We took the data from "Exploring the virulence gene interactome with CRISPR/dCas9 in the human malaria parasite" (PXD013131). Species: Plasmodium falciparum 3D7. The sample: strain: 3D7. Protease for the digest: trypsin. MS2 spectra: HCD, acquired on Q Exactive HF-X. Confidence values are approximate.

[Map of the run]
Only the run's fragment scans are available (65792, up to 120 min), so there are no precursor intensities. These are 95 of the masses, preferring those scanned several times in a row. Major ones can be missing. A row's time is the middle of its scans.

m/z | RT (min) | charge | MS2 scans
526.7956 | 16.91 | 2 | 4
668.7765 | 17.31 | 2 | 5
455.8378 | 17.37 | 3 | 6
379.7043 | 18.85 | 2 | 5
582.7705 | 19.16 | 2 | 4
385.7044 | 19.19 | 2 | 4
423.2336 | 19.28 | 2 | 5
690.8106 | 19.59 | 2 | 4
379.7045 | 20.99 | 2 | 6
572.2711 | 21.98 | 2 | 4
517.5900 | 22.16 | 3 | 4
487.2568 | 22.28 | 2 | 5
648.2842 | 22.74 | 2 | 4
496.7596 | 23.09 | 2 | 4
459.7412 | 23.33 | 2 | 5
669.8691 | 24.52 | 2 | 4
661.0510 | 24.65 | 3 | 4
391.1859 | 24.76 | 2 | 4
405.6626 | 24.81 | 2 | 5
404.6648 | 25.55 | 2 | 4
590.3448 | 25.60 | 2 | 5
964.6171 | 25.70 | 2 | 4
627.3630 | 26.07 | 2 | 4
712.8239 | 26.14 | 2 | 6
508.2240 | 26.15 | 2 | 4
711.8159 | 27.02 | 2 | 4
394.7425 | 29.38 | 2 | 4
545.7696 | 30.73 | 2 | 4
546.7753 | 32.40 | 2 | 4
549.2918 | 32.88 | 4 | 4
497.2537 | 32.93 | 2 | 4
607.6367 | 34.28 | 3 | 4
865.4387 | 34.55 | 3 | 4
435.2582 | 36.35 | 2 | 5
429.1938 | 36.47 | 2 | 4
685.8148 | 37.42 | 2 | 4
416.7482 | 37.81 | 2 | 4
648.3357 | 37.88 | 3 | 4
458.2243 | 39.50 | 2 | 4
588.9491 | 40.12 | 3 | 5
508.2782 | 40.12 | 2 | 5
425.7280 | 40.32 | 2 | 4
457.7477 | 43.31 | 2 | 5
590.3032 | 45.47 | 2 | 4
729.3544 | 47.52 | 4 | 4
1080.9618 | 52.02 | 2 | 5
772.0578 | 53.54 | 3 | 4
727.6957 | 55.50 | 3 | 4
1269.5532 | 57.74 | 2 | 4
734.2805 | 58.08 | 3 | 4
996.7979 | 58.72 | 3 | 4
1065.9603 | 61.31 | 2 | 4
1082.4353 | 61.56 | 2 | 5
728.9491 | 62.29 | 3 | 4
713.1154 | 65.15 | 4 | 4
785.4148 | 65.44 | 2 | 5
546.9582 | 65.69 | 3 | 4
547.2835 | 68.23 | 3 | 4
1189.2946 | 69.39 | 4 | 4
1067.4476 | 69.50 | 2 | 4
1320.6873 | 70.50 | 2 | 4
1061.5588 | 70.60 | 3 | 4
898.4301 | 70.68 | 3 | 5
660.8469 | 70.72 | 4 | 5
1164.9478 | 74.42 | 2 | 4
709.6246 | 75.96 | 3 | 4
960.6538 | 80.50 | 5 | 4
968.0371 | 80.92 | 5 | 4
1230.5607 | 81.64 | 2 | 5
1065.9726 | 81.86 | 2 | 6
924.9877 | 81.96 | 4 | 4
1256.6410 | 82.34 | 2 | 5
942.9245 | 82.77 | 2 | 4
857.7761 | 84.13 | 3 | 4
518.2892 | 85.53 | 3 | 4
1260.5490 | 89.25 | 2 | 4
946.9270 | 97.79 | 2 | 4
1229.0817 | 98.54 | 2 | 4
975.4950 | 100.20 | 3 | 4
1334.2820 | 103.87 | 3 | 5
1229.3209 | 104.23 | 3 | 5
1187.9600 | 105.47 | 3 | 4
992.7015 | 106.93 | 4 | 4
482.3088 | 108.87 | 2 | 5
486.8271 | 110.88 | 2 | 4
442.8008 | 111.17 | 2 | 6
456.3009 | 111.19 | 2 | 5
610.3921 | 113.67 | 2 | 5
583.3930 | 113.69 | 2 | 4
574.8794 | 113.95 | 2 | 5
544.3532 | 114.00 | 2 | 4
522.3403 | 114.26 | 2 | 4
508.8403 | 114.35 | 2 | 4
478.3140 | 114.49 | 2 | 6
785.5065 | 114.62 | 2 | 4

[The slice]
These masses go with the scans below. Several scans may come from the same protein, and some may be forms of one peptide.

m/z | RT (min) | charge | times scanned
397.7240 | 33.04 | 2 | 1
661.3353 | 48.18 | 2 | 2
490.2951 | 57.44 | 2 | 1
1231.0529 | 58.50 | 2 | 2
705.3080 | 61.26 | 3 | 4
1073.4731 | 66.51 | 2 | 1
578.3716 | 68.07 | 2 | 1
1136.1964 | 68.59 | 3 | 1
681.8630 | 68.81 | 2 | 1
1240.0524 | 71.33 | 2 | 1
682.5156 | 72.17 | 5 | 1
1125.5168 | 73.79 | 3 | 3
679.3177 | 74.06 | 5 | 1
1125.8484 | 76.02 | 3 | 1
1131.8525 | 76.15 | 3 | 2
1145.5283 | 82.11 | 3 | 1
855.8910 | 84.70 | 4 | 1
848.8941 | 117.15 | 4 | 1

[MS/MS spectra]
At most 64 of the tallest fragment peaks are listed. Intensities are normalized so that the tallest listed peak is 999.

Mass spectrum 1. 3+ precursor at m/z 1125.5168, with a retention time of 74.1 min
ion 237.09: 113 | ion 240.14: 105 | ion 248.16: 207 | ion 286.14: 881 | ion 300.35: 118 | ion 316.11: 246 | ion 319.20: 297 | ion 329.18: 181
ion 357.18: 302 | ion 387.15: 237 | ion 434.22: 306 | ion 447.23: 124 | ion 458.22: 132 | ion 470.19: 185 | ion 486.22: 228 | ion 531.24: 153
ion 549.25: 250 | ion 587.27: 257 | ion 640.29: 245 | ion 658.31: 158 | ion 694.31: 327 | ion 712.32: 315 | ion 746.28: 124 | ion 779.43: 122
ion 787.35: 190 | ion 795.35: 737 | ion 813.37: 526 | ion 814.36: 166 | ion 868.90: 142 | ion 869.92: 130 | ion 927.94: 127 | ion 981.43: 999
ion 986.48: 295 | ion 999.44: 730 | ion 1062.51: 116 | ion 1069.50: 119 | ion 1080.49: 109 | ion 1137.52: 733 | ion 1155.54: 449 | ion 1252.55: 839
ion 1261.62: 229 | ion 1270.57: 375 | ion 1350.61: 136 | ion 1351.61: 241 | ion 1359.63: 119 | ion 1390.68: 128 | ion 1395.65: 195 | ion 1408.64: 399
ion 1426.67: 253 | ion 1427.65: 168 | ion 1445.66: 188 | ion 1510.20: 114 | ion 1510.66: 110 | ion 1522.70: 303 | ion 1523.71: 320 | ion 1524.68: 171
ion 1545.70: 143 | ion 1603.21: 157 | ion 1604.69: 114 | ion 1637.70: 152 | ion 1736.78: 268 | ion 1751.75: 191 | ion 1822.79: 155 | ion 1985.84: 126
Peak annotations: no ion series assigned
Peptide candidates: not identified

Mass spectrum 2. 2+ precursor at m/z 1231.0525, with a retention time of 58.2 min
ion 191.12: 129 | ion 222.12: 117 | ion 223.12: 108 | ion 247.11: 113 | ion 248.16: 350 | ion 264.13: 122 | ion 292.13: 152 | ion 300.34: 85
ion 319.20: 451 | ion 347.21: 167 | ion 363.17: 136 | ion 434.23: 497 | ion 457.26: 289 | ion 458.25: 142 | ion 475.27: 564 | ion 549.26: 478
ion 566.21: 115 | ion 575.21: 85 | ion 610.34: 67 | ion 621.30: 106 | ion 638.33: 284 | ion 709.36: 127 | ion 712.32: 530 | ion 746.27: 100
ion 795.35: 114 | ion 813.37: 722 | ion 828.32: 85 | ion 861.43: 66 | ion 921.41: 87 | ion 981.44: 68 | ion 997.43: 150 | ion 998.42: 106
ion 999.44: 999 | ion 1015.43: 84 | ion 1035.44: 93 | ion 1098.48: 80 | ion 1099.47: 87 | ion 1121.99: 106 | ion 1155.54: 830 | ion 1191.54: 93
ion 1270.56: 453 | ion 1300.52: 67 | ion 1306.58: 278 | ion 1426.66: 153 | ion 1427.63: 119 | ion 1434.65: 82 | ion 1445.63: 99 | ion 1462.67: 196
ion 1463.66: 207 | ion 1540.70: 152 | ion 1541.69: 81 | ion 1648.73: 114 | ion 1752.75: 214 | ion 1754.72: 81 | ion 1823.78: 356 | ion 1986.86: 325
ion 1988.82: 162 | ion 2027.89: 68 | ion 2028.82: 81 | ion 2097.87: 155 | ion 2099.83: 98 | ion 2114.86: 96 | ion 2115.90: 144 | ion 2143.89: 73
Peak annotations: [(248.16, "y2"), (319.20, "y3"), (434.23, "y4"), (549.26, "y5"), (712.32, "y6"), (813.37, "y7"), (999.44, "y8"), (1155.54, "y10"), (1270.56, "y11"), (1426.66, "y13"), (1540.70, "y14"), (1752.75, "y16"), (1823.78, "y17"), (1986.86, "y18"), (2114.86, "y19"), (1121.99, "y20²⁺"), (347.21, "b3"), (475.27, "b4"), (638.33, "b5"), (709.36, "b6"), (921.41, "b8"), (1035.44, "b9"), (1191.54, "b11"), (1306.58, "b12"), (1462.67, "b14"), (1648.73, "b15"), (2027.89, "b18"), (795.35, "y7-H2O"), (981.44, "y8-H2O"), (2097.87, "y19-NH3"), (457.26, "b4-H2O"), (458.25, "b4-NH3"), (621.30, "b5-NH3"), (1445.63, "b14-NH3"), (1098.48, "b20-H2O²⁺"), (191.12, "a2"), (610.34, "a5"), (264.13, "internal QY-CO"), (292.13, "internal QY"), (363.17, "internal QYA")]
Peptide candidates: {"AFKQYAN[Ammonia-loss]DNGVDGVWTYDDATK": "likely, 70%", "other": "unlikely, 30%"}
From: Immunoglobulin G-binding protein G (spg, P06654, Streptococcus sp.), a common contaminant, if the peptide is right

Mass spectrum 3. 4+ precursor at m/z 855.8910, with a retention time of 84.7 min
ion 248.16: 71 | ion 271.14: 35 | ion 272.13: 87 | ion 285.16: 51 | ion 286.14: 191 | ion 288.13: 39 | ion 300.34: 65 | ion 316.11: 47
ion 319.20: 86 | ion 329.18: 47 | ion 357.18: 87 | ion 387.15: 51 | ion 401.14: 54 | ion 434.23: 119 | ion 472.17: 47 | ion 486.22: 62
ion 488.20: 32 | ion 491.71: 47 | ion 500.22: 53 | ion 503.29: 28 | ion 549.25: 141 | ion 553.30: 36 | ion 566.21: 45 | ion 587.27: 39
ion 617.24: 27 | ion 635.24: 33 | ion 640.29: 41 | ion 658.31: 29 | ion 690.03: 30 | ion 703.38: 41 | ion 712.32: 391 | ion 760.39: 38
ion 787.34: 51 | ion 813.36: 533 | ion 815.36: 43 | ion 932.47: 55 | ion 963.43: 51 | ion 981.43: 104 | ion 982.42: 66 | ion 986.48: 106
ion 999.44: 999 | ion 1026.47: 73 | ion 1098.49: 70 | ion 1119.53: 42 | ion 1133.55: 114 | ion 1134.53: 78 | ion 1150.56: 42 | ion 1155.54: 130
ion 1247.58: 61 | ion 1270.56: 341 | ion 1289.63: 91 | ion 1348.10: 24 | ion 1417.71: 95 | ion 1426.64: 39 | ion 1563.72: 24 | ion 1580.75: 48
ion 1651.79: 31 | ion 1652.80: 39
Peak annotations: [(248.16, "y2"), (319.20, "y3"), (434.23, "y4"), (549.25, "y5"), (712.32, "y6"), (813.36, "y7"), (999.44, "y8"), (500.22, "y8²⁺"), (1155.54, "y10"), (1270.56, "y11"), (1426.64, "y13"), (286.14, "b3"), (357.18, "b4"), (486.22, "b5"), (587.27, "b6"), (658.31, "b7"), (787.34, "b8"), (986.48, "b10"), (1133.55, "b11"), (1289.63, "b12"), (1417.71, "b13"), (1580.75, "b14"), (1651.79, "b15"), (1026.47, "b19²⁺"), (981.43, "y8-H2O"), (982.42, "y8-NH3"), (491.71, "y8-NH3²⁺"), (640.29, "b7-H2O"), (1563.72, "b14-NH3"), (329.18, "a4"), (271.14, "internal NGV"), (272.13, "internal GVD"), (285.16, "internal K[Formyl]Q"), (288.13, "internal WT"), (316.11, "internal DAE"), (401.14, "internal NDNG"), (1652.80, "b15 isotope")]
Peptide candidates: {"AVDAETAEKAFK[Formyl]QYANDNGVDGVWTYDDATK": "probable, 90%"}
From: Immunoglobulin G-binding protein G (spg, P06654, Streptococcus sp.), a common contaminant

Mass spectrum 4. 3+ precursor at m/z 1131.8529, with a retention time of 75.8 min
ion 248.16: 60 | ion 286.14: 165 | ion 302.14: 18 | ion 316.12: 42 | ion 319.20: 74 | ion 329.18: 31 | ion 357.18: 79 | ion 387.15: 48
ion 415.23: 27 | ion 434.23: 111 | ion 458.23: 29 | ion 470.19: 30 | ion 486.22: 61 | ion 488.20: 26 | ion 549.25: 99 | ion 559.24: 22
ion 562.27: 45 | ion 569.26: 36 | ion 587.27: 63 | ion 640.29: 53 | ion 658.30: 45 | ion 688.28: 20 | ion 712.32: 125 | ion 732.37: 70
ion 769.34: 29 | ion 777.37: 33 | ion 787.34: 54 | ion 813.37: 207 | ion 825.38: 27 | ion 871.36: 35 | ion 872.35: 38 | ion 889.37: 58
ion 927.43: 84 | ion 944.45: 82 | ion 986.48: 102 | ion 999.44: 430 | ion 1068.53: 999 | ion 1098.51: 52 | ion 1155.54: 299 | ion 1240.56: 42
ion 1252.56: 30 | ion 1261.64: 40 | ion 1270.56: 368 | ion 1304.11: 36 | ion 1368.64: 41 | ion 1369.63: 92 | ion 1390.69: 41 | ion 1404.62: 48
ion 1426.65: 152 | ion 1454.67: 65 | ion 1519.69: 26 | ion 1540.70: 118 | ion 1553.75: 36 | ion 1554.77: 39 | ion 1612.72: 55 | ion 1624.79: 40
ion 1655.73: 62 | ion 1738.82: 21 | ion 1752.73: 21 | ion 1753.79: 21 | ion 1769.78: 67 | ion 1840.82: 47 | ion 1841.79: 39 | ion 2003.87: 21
Relative to scan 3, the neutral mass is about 27.00 Da lighter. Shared peaks include that scan's y4, y5, y6, y7, y8, y10, y11 and y13. Moved by the same mass: that scan's b13 to 1390.69, b14 to 1553.75, b15 to 1624.79.
Peak annotations: [(248.16, "y2"), (319.20, "y3"), (434.23, "y4"), (549.25, "y5"), (712.32, "y6"), (813.37, "y7"), (999.44, "y8"), (1098.51, "y9"), (1155.54, "y10"), (1270.56, "y11"), (1369.63, "y12"), (1426.65, "y13"), (1540.70, "y14"), (1655.73, "y15"), (1769.78, "y16"), (1840.82, "y17"), (2003.87, "y18"), (1304.11, "y23²⁺"), (1454.67, "y26²⁺"), (286.14, "b3"), (357.18, "b4"), (486.22, "b5"), (587.27, "b6"), (658.30, "b7"), (787.34, "b8"), (458.23, "b9²⁺"), (986.48, "b10"), (1261.64, "b12"), (1390.69, "b13"), (1553.75, "b14"), (777.37, "b14²⁺"), (1624.79, "b15"), (1738.82, "b16"), (927.43, "b17²⁺"), (1252.56, "y11-H2O"), (1752.73, "y16-NH3"), (569.26, "b6-H2O"), (640.29, "b7-H2O"), (769.34, "b8-H2O"), (329.18, "a4"), (302.14, "internal AET"), (316.12, "internal DAE")]
Peptide candidates: {"AVDAETAEKAFKQ[Deamidated]YANDNGVDGVWTYDDATK": "probable, 95%"}
From: Immunoglobulin G-binding protein G (spg, P06654, Streptococcus sp.), a common contaminant

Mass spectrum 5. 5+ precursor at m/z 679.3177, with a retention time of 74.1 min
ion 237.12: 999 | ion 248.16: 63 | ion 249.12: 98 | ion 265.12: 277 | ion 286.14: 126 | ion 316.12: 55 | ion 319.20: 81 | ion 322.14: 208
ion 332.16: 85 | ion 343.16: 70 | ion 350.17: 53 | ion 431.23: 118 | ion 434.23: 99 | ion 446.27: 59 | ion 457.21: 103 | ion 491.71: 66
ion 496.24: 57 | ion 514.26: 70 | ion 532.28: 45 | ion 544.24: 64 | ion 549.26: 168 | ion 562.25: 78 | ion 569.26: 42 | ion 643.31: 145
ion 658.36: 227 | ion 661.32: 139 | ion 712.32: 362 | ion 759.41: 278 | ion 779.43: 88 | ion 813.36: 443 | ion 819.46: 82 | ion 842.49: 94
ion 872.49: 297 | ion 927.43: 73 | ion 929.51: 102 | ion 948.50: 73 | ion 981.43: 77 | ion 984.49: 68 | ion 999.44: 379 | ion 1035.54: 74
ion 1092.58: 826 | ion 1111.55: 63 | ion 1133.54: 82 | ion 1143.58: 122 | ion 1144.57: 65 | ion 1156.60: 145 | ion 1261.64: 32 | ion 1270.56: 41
Relative to scan 4, the neutral mass is about 0.98 Da lighter. The peaks in common include scan 4's y2, y3, y4, y5, y6, y7, y8 and y11.
Peak annotations: [(248.16, "y2"), (319.20, "y3"), (434.23, "y4"), (549.26, "y5"), (712.32, "y6"), (813.36, "y7"), (999.44, "y8"), (1270.56, "y11"), (286.14, "b3"), (1261.64, "b12"), (981.43, "y8-H2O"), (491.71, "y8-NH3²⁺"), (569.26, "b6-H2O"), (316.12, "internal DAE")]
Peptide candidates: {"AVDAETAEKAFKQYANDNGVDGVWTYDDATK": "probable, 90%"}
From: Immunoglobulin G-binding protein G (spg, P06654, Streptococcus sp.), a common contaminant
Likely co-fragmented peptide: TYGYLTPDLWK, charge 2, m/z 678.85; its peaks: b2 265.12, b3 322.14, y5 658.36, y6 759.41, y7 872.49, y9 1092.58

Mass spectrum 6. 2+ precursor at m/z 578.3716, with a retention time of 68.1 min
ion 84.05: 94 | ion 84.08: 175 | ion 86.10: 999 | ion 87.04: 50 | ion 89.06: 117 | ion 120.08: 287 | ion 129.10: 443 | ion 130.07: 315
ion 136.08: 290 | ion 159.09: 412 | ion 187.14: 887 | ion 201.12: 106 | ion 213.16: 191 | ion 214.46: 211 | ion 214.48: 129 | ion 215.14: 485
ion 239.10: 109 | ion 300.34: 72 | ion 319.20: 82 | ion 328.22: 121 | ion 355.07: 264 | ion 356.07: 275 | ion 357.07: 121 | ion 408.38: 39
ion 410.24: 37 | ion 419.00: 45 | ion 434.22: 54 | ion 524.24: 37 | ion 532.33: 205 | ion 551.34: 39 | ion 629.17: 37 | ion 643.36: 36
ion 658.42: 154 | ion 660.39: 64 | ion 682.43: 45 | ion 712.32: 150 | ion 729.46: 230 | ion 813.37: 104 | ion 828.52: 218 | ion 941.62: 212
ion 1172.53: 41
Peak annotations: [(658.42, "y6"), (729.46, "y7"), (828.52, "y8"), (215.14, "b2"), (328.22, "b3"), (129.10, "y1-H2O"), (187.14, "a2"), (201.12, "internal SL"), (213.16, "internal IV"), (84.08, "immonium K-NH3"), (86.10, "immonium L/I")]
Peptide candidates: {"TIIVAPTSLLK": "probable, 90%"}
From: DNA helicase, putative (PF3D7_0818700, C0H4V8)

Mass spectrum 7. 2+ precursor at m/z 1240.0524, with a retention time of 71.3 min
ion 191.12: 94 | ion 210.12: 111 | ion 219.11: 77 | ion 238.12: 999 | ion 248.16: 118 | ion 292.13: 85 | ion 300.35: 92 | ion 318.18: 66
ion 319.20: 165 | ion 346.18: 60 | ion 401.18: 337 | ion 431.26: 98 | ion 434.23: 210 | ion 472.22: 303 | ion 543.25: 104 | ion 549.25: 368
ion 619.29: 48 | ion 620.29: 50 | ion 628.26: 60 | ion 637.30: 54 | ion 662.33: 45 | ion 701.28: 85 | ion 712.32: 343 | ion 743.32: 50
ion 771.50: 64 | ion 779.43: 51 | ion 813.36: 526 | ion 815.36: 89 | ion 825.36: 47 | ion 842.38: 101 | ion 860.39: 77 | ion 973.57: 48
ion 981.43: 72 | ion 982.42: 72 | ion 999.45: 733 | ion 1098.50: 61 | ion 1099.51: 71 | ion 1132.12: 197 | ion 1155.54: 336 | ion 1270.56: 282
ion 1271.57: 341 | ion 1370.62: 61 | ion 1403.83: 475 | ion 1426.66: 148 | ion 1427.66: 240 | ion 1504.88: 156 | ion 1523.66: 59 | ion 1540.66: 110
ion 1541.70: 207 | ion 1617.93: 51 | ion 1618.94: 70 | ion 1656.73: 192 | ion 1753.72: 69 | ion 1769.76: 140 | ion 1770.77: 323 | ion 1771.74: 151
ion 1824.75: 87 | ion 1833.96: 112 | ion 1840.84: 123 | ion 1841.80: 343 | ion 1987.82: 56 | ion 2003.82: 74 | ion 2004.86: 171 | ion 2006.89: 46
Relative to scan 4, this peptide measures about 914.45 Da lighter. The peaks in common include scan 4's y5, y6, y7, y8, y9, y10, y11 and y13.
Peak annotations: [(248.16, "y2"), (319.20, "y3"), (434.23, "y4"), (549.25, "y5"), (712.32, "y6"), (813.36, "y7"), (999.45, "y8"), (1098.50, "y9"), (1155.54, "y10"), (1270.56, "y11"), (1426.66, "y13"), (1541.70, "y14"), (1656.73, "y15"), (1770.77, "y16"), (1841.80, "y17"), (2004.86, "y18"), (219.11, "b2"), (981.43, "y8-H2O"), (982.42, "y8-NH3"), (1523.66, "y14-H2O"), (1753.72, "y16-NH3"), (1824.75, "y17-NH3"), (1987.82, "y18-NH3"), (825.36, "b15-NH3²⁺"), (191.12, "a2"), (292.13, "internal QY"), (1099.51, "y9 isotope"), (1271.57, "y11 isotope"), (1427.66, "y13 isotope")]
Peptide candidates: {"AFKQYANDN[Deamidated]GVDGVWTYDDATK": "confident, 98%"}
From: Immunoglobulin G-binding protein G (spg, P06654, Streptococcus sp.), a common contaminant

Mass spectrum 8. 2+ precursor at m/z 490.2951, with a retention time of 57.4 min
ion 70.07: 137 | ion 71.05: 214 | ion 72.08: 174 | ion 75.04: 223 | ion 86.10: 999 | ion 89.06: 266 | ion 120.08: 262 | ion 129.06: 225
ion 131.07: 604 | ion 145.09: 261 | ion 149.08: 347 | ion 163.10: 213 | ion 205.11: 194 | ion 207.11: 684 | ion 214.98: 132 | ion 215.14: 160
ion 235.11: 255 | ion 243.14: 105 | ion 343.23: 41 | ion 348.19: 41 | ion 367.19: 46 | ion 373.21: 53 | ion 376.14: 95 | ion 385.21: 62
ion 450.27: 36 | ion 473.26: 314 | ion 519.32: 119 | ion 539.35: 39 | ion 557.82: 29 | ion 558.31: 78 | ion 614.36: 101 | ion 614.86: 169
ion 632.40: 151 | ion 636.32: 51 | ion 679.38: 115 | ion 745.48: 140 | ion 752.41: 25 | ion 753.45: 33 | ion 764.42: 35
Peak annotations: [(519.32, "y5"), (632.40, "y6"), (745.48, "y7"), (235.11, "b2"), (348.19, "b3"), (207.11, "a2"), (373.21, "internal ISTA"), (86.10, "immonium L/I"), (120.08, "immonium F")]
Peptide candidates: {"SFLISTAIK": "probable, 90%"}
From: Zinc finger protein, putative (PF3D7_1344300, C0H5H1)

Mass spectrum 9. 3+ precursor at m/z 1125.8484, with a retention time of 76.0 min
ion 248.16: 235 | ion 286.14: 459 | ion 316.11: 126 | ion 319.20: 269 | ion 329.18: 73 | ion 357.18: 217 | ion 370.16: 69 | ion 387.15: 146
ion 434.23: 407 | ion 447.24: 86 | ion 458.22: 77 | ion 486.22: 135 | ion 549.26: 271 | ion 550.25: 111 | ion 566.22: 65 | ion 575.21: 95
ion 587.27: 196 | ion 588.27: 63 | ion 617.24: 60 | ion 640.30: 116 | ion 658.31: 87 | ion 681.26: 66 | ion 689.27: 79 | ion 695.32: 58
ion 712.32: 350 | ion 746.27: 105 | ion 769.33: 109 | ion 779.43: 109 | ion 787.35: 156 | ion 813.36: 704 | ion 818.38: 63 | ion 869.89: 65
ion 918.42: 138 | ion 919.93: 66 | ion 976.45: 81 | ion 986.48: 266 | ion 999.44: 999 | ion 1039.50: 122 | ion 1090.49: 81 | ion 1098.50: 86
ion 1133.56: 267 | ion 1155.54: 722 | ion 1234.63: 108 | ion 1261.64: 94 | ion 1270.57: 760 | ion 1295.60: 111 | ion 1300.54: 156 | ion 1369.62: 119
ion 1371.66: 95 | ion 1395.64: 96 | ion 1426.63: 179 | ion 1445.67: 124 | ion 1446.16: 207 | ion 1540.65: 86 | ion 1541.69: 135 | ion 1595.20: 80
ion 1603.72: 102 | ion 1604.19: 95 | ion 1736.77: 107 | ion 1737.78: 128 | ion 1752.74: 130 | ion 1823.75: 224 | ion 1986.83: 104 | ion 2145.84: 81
Against scan 5, the neutral mass is about 17.03 Da lighter. The peaks in common include scan 5's y2, y3, y4, y5, y6, y7, y8 and y11.
Peak annotations: [(248.16, "y2"), (319.20, "y3"), (434.23, "y4"), (549.26, "y5"), (712.32, "y6"), (813.36, "y7"), (999.44, "y8"), (1098.50, "y9"), (1155.54, "y10"), (1270.57, "y11"), (1369.62, "y12"), (1426.63, "y13"), (1752.74, "y16"), (1823.75, "y17"), (1986.83, "y18"), (1445.67, "y26²⁺"), (286.14, "b3"), (357.18, "b4"), (486.22, "b5"), (587.27, "b6"), (658.31, "b7"), (787.35, "b8"), (458.22, "b9²⁺"), (986.48, "b10"), (1133.56, "b11"), (1261.64, "b12"), (918.42, "b17²⁺"), (640.30, "b7-H2O"), (769.33, "b8-H2O"), (329.18, "a4"), (316.11, "internal DAE")]
Peptide candidates: {"AVDAETAEKAFKQYAN[Ammonia-loss]DNGVDGVWTYDDATK": "likely, 65%", "AVDAETAEKAFKQ[Ammonia-loss]YANDNGVDGVWTYDDATK": "unlikely, 5%", "other": "unlikely, 30%"}
From: Immunoglobulin G-binding protein G (spg, P06654, Streptococcus sp.), a common contaminant, if the peptide is right

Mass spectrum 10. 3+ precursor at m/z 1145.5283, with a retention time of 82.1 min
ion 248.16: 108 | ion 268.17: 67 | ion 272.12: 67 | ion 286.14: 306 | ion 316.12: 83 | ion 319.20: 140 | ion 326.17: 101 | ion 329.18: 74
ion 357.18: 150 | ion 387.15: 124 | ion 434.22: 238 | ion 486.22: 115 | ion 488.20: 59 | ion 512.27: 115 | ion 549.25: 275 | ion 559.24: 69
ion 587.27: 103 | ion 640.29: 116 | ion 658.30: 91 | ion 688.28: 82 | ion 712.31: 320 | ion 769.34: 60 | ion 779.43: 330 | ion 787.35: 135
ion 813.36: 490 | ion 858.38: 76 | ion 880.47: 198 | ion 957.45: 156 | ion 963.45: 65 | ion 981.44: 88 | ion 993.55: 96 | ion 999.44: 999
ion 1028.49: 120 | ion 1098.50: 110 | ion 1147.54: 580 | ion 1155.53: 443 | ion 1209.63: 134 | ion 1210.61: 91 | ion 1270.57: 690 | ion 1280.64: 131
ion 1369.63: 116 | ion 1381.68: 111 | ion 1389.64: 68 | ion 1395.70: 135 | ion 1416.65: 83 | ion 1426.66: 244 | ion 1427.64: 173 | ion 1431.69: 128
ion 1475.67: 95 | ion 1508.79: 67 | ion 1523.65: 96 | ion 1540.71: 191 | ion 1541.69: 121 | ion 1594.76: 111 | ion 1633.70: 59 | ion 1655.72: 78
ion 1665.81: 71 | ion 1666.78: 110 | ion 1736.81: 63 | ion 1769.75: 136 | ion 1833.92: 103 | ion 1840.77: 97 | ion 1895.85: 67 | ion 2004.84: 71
Relative to scan 5, the neutral mass is about 42.01 Da heavier. Shared peaks include scan 5's y2, y3, y4, y5, y6, y7, y8 and y11.
Peak annotations: [(248.16, "y2"), (319.20, "y3"), (434.22, "y4"), (549.25, "y5"), (712.31, "y6"), (813.36, "y7"), (999.44, "y8"), (1098.50, "y9"), (1155.53, "y10"), (1270.57, "y11"), (1369.63, "y12"), (1426.66, "y13"), (1540.71, "y14"), (1655.72, "y15"), (1769.75, "y16"), (1840.77, "y17"), (286.14, "b3"), (357.18, "b4"), (486.22, "b5"), (587.27, "b6"), (658.30, "b7"), (787.35, "b8"), (957.45, "b9"), (1028.49, "b10"), (1431.69, "b13"), (1594.76, "b14"), (1665.81, "b15"), (981.44, "y8-H2O"), (1523.65, "y14-NH3"), (640.29, "b7-H2O"), (769.34, "b8-H2O"), (329.18, "a4"), (272.12, "internal GVD"), (316.12, "internal DAE")]
Peptide candidates: {"AVDAETAEK[Acetyl]AFKQYANDNGVDGVWTYDDATK": "probable, 90%"}
From: Immunoglobulin G-binding protein G (spg, P06654, Streptococcus sp.), a common contaminant

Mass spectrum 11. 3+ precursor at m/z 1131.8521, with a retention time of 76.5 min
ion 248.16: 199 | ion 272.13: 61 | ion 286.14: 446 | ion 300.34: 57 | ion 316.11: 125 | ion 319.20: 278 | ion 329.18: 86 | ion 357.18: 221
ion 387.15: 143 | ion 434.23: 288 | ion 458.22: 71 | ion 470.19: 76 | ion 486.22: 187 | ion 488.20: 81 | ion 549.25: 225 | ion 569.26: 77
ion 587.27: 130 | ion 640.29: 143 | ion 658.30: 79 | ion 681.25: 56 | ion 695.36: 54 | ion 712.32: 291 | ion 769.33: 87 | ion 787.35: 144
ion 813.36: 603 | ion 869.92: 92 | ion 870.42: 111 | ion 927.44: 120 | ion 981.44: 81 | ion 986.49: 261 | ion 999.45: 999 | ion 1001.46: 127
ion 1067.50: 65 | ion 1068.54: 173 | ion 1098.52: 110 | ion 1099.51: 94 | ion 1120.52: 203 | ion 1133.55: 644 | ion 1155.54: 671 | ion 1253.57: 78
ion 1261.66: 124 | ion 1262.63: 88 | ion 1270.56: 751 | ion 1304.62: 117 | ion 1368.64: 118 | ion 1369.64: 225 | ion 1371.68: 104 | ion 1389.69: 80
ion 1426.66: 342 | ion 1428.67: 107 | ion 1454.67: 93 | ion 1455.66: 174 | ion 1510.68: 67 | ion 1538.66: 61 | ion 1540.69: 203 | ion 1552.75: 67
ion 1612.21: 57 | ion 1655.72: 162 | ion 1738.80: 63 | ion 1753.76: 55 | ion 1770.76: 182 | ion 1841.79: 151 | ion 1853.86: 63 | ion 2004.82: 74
The same precursor as scan 4. A modification may sit on another residue here, which would move the fragments between the two sites. The peaks in common include that scan's y9, y10, y11, y12, y13, y14, y15 and y26²⁺.
Peak annotations: [(248.16, "y2"), (319.20, "y3"), (434.23, "y4"), (549.25, "y5"), (712.32, "y6"), (813.36, "y7"), (999.45, "y8"), (1098.52, "y9"), (1155.54, "y10"), (1270.56, "y11"), (1369.64, "y12"), (1426.66, "y13"), (1540.69, "y14"), (1655.72, "y15"), (1770.76, "y16"), (1841.79, "y17"), (2004.82, "y18"), (1368.64, "y24²⁺"), (1454.67, "y26²⁺"), (1612.21, "y29²⁺"), (286.14, "b3"), (357.18, "b4"), (486.22, "b5"), (587.27, "b6"), (658.30, "b7"), (787.35, "b8"), (458.22, "b9²⁺"), (986.49, "b10"), (1133.55, "b11"), (1261.66, "b12"), (1389.69, "b13"), (695.36, "b13²⁺"), (1552.75, "b14"), (869.92, "b16²⁺"), (1853.86, "b17"), (927.44, "b17²⁺"), (981.44, "y8-H2O"), (1510.68, "y27-NH3²⁺"), (569.26, "b6-H2O"), (640.29, "b7-H2O"), (769.33, "b8-H2O"), (1371.68, "b13-H2O"), (329.18, "a4"), (272.13, "internal GVD"), (316.11, "internal DAE"), (870.42, "b16²⁺ isotope")]
Peptide candidates: {"AVDAETAEKAFKQYAN[Deamidated]DNGVDGVWTYDDATK": "confident, 98%"}
From: Immunoglobulin G-binding protein G (spg, P06654, Streptococcus sp.), a common contaminant

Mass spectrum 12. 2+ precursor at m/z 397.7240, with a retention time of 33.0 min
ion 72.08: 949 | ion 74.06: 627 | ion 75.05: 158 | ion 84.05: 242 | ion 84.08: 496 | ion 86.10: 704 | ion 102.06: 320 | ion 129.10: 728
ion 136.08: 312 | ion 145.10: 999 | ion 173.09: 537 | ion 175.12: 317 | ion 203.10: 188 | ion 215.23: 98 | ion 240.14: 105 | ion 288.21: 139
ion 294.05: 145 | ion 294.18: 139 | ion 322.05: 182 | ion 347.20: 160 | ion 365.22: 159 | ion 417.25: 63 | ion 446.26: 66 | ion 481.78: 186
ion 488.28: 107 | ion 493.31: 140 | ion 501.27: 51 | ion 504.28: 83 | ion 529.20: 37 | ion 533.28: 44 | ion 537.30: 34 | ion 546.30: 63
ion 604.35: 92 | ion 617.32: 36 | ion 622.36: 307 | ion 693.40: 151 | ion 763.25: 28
Peak annotations: [(294.18, "y2"), (365.22, "y3"), (493.31, "y4"), (622.36, "y5"), (693.40, "y6"), (347.20, "y6²⁺"), (173.09, "b2"), (501.27, "b5"), (129.10, "y1-H2O"), (604.35, "y5-H2O"), (74.06, "a1"), (145.10, "a2"), (84.05, "immonium E-H2O"), (84.08, "immonium K-NH3"), (102.06, "immonium E")]
Peptide candidates: {"TAEKAFK": "confident, 99%"}
From: Immunoglobulin G-binding protein G (spg, P06654, Streptococcus sp.), a common contaminant

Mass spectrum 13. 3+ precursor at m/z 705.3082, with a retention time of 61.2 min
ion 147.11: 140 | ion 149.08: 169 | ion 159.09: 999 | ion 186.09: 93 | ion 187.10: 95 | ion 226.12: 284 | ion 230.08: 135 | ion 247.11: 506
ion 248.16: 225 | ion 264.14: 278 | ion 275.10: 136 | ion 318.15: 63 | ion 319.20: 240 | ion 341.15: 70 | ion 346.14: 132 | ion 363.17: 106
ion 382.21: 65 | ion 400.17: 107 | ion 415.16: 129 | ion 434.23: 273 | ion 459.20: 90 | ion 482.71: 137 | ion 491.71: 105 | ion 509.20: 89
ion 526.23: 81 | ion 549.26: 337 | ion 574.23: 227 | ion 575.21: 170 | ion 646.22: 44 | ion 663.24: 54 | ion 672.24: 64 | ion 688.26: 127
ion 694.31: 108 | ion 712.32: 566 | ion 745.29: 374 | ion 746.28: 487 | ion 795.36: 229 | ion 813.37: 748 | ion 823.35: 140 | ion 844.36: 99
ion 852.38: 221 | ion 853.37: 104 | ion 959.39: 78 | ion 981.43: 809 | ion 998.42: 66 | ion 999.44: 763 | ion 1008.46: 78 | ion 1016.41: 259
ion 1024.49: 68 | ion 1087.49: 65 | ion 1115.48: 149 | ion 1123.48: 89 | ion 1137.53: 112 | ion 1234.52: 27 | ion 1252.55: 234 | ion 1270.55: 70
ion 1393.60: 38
Against scan 5, the neutral mass is about 1278.65 Da lighter. The peaks in common include that scan's y2, y3, y4, y5, y6, y7 and y8.
Peak annotations: [(147.11, "y1"), (248.16, "y2"), (319.20, "y3"), (434.23, "y4"), (549.26, "y5"), (712.32, "y6"), (813.37, "y7"), (999.44, "y8"), (1252.55, "y11"), (363.17, "b3"), (959.39, "b9"), (1016.41, "b10"), (1115.48, "b11"), (694.31, "y6-H2O"), (795.36, "y7-H2O"), (981.43, "y8-H2O"), (491.71, "y8-NH3²⁺"), (1137.53, "y10-H2O"), (275.10, "b2-NH3"), (346.14, "b3-NH3"), (459.20, "b4-H2O"), (574.23, "b5-H2O"), (575.21, "b5-NH3"), (688.26, "b6-H2O"), (745.29, "b7-H2O"), (746.28, "b7-NH3"), (844.36, "b8-H2O"), (264.14, "a2"), (1087.49, "a11"), (186.09, "internal AN"), (230.08, "internal ND"), (159.09, "immonium W")]
Peptide candidates: {"QYANDNGVD[Dehydrated]GVWTYDDATK": "possible, 60%", "QYANDNGVDGVWT[Dehydrated]YDDATK": "unlikely, 10%", "other": "unlikely, 30%"}
From: Immunoglobulin G-binding protein G (spg, P06654, Streptococcus sp.), a common contaminant, if the peptide is right

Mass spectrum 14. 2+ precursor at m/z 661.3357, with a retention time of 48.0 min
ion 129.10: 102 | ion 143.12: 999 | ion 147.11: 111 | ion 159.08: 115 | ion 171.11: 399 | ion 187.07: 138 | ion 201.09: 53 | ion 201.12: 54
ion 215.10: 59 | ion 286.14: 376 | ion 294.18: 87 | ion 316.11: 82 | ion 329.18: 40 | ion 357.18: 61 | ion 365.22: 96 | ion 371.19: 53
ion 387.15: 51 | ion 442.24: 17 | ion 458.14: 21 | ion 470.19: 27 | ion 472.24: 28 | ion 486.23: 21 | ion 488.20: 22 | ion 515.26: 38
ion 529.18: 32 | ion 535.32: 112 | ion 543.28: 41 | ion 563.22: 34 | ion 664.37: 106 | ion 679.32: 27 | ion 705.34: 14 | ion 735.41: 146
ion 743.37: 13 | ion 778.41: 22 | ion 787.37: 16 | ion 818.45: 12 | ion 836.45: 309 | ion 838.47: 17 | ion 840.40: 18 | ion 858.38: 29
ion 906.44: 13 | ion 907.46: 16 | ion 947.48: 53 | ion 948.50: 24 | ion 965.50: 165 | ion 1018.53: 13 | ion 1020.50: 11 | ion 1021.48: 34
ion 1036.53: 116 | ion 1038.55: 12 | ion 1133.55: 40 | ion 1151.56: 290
Peak annotations: [(147.11, "y1"), (294.18, "y2"), (365.22, "y3"), (535.32, "y4"), (664.37, "y5"), (735.41, "y6"), (836.45, "y7"), (965.50, "y8"), (1036.53, "y9"), (1151.56, "y10"), (171.11, "b2"), (286.14, "b3"), (357.18, "b4"), (129.10, "y1-H2O"), (818.45, "y7-H2O"), (947.48, "y8-H2O"), (1133.55, "y10-H2O"), (143.12, "a2"), (329.18, "a4"), (159.08, "internal DA-CO"), (187.07, "internal DA"), (201.09, "internal AE"), (215.10, "internal VD"), (316.11, "internal DAE"), (371.19, "internal AEK[Acetyl]"), (472.24, "internal TAEK[Acetyl]")]
Peptide candidates: {"AVDAETAEK[Acetyl]AFK": "probable, 90%"}
From: Immunoglobulin G-binding protein G (spg, P06654, Streptococcus sp.), a common contaminant

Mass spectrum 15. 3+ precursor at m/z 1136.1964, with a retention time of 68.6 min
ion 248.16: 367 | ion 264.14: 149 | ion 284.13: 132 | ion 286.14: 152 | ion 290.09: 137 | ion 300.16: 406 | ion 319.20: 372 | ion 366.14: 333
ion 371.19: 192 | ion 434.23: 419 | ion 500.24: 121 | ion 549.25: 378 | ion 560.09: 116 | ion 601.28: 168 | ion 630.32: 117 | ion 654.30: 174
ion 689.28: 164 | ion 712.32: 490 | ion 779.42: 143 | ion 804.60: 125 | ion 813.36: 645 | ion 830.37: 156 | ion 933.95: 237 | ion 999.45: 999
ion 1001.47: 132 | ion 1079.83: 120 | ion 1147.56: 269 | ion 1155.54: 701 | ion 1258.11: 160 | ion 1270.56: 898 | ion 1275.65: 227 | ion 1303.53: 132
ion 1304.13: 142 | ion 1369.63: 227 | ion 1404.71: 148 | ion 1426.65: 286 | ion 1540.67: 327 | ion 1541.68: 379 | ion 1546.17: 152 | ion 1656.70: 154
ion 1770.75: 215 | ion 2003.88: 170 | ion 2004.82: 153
Peak annotations: no ion series assigned
Peptide candidates: no peptide assigned

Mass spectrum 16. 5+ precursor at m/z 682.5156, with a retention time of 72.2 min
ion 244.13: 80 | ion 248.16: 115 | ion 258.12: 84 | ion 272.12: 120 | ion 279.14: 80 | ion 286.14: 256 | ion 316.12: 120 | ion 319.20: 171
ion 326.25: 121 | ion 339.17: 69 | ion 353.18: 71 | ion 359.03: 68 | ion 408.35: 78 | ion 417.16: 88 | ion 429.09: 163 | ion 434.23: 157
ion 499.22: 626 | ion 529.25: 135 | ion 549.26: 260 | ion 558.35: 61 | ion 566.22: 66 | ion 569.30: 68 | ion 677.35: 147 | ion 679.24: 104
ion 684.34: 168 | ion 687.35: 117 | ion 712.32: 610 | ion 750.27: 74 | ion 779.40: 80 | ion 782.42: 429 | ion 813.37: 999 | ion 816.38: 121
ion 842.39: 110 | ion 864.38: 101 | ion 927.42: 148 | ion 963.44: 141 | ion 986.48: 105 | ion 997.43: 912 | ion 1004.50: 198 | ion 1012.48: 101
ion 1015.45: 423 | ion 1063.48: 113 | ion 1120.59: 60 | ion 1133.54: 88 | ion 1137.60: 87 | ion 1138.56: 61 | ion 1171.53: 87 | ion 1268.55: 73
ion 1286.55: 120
Peak annotations: [(248.16, "y2"), (319.20, "y3"), (434.23, "y4"), (549.26, "y5"), (712.32, "y6"), (813.37, "y7"), (1015.45, "y8"), (1171.53, "y10"), (1286.55, "y11"), (286.14, "b3"), (986.48, "b10"), (1133.54, "b11"), (1012.48, "b19²⁺"), (997.43, "y8-H2O"), (499.22, "y8-H2O²⁺"), (1268.55, "y11-H2O"), (339.17, "b4-H2O"), (272.12, "internal GVD"), (316.12, "internal DAE"), (417.16, "internal DAET")]
Peptide candidates: {"AVDAETAEKAFKQYANDNGVDGVW[Oxidation]TYDDATK": "possible, 40%", "other": "possible, 60%"}
From: Immunoglobulin G-binding protein G (spg, P06654, Streptococcus sp.), a common contaminant, if the peptide is right

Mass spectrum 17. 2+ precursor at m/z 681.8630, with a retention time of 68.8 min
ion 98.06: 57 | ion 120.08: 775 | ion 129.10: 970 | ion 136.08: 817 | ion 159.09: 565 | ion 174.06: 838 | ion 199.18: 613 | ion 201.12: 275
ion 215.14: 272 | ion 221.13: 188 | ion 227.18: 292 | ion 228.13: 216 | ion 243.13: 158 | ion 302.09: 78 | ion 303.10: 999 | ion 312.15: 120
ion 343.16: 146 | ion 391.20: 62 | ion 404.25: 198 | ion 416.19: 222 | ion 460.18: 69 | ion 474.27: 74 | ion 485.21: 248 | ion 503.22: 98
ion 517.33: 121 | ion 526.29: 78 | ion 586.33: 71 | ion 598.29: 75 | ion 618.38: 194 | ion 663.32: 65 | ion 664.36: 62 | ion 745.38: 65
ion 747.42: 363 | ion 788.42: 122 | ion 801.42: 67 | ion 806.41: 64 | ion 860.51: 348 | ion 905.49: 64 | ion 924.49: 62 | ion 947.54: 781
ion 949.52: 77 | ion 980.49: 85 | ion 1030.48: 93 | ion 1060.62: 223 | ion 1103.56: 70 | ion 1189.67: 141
Peak annotations: [(404.25, "y3"), (517.33, "y4"), (618.38, "y5"), (747.42, "y6"), (860.51, "y7"), (947.54, "y8"), (474.27, "y8²⁺"), (1060.62, "y9"), (1189.67, "y10"), (174.06, "b1"), (303.10, "b2"), (416.19, "b3"), (503.22, "b4"), (129.10, "y1-H2O"), (586.33, "y10-H2O²⁺"), (485.21, "b4-H2O"), (598.29, "b5-H2O"), (201.12, "internal LS"), (215.14, "internal TL"), (243.13, "internal EL")]
Peptide candidates: {"[Acetyl]-MELSIETLKEK": "confident, 99%"}
From: Protein FAM33A (PF3D7_0307500, O97253)

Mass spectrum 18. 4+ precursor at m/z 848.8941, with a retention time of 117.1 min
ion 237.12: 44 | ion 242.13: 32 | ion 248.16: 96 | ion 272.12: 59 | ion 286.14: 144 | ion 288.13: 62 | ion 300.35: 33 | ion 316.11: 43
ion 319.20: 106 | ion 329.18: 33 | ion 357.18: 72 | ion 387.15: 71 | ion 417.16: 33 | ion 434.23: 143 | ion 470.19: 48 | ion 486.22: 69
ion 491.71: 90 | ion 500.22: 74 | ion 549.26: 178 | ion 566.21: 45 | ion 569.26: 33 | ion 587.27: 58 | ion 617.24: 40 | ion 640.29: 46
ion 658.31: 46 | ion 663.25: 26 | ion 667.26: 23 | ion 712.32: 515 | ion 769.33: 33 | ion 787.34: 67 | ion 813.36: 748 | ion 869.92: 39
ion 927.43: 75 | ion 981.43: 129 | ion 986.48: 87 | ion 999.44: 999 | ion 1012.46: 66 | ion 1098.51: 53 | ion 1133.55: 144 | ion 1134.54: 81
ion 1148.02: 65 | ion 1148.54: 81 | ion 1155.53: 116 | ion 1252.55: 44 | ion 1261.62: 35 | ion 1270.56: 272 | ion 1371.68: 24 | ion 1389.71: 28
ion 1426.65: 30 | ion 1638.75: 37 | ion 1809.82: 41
Same neutral mass as scan 5, at another charge, but 43 min later. The peaks in common include that scan's y2, y3, y4, y5, y6, y7, y8 and y11.
Peak annotations: [(248.16, "y2"), (319.20, "y3"), (434.23, "y4"), (549.26, "y5"), (712.32, "y6"), (813.36, "y7"), (999.44, "y8"), (500.22, "y8²⁺"), (1098.51, "y9"), (1155.53, "y10"), (1270.56, "y11"), (1426.65, "y13"), (286.14, "b3"), (357.18, "b4"), (486.22, "b5"), (587.27, "b6"), (658.31, "b7"), (787.34, "b8"), (986.48, "b10"), (1133.55, "b11"), (1389.71, "b13"), (1012.46, "b19²⁺"), (1148.02, "b22²⁺"), (981.43, "y8-H2O"), (491.71, "y8-NH3²⁺"), (1252.55, "y11-H2O"), (569.26, "b6-H2O"), (640.29, "b7-H2O"), (769.33, "b8-H2O"), (1371.68, "b13-H2O"), (329.18, "a4"), (272.12, "internal GVD"), (288.13, "internal WT"), (316.11, "internal DAE")]
Peptide candidates: {"AVDAETAEKAFKQYANDNGVDGVWTYDDATK": "confident, 99%"}
From: Immunoglobulin G-binding protein G (spg, P06654, Streptococcus sp.), a common contaminant

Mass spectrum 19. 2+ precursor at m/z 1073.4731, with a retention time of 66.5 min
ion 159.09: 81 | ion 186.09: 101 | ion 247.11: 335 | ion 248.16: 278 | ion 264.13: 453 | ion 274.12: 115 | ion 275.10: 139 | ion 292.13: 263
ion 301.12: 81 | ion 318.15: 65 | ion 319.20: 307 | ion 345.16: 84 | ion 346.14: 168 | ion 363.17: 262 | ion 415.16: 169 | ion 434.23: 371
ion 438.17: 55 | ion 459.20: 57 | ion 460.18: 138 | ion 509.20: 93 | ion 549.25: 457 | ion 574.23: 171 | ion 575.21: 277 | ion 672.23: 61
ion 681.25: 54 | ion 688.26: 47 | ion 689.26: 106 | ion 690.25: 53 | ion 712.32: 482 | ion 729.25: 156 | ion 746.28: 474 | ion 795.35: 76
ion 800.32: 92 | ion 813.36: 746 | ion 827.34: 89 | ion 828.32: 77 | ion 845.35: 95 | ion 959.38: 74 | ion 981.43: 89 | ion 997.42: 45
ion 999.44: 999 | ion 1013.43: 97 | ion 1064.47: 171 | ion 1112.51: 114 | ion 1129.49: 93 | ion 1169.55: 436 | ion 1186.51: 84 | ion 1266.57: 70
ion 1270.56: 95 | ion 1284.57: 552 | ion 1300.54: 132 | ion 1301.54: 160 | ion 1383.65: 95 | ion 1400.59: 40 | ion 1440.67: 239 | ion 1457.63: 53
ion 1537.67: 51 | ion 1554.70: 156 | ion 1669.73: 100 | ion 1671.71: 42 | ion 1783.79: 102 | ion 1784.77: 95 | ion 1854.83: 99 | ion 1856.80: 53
Peak annotations: no ion series assigned
Peptide candidates: none found

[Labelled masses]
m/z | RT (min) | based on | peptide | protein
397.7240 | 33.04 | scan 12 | TAEKAFK | spg of Streptococcus sp., a contaminant
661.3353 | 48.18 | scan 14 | AVDAETAEK[Acetyl]AFK | spg of Streptococcus sp., a contaminant
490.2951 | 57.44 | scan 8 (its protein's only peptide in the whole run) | SFLISTAIK | Zinc finger protein, putative (C0H5H1) (rests on one peptide)
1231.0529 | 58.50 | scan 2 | AFKQYAN[Ammonia-loss]DNGVDGVWTYDDATK (uncertain) | spg of Streptococcus sp., a contaminant, if the peptide is right
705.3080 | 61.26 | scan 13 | QYANDNGVD[Dehydrated]GVWTYDDATK (uncertain) | spg of Streptococcus sp., a contaminant, if the peptide is right
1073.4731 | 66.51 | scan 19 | no label | -
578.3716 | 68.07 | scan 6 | TIIVAPTSLLK | DNA helicase, putative (C0H4V8)
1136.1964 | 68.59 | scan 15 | no label | -
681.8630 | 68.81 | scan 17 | [Acetyl]-MELSIETLKEK | Protein FAM33A (O97253)
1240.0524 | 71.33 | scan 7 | AFKQYANDN[Deamidated]GVDGVWTYDDATK | spg of Streptococcus sp., a contaminant
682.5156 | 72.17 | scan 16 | AVDAETAEKAFKQYANDNGVDGVW[Oxidation]TYDDATK (only a guess) | spg of Streptococcus sp., a contaminant, if the peptide is right
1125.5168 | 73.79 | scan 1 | no label | -
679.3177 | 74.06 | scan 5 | AVDAETAEKAFKQYANDNGVDGVWTYDDATK | spg of Streptococcus sp., a contaminant
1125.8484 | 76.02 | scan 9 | AVDAETAEKAFKQYAN[Ammonia-loss]DNGVDGVWTYDDATK (uncertain) | spg of Streptococcus sp., a contaminant, if the peptide is right
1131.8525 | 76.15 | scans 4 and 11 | AVDAETAEKAFKQYAN[Deamidated]DNGVDGVWTYDDATK | spg of Streptococcus sp., a contaminant
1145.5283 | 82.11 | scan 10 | AVDAETAEK[Acetyl]AFKQYANDNGVDGVWTYDDATK | spg of Streptococcus sp., a contaminant
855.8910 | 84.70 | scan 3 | AVDAETAEKAFK[Formyl]QYANDNGVDGVWTYDDATK | spg of Streptococcus sp., a contaminant
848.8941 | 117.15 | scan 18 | AVDAETAEKAFKQYANDNGVDGVWTYDDATK | spg of Streptococcus sp., a contaminant

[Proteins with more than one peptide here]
- Scans 3, 4, 5, 7, 10, 11, 12, 14 and 18: 4 peptides of Immunoglobulin G-binding protein G (spg, P06654, Streptococcus sp.), a common contaminant. These scans cover residues 316-346 of its 448 residues. Scans 2, 9, 13 and 16 may belong here too.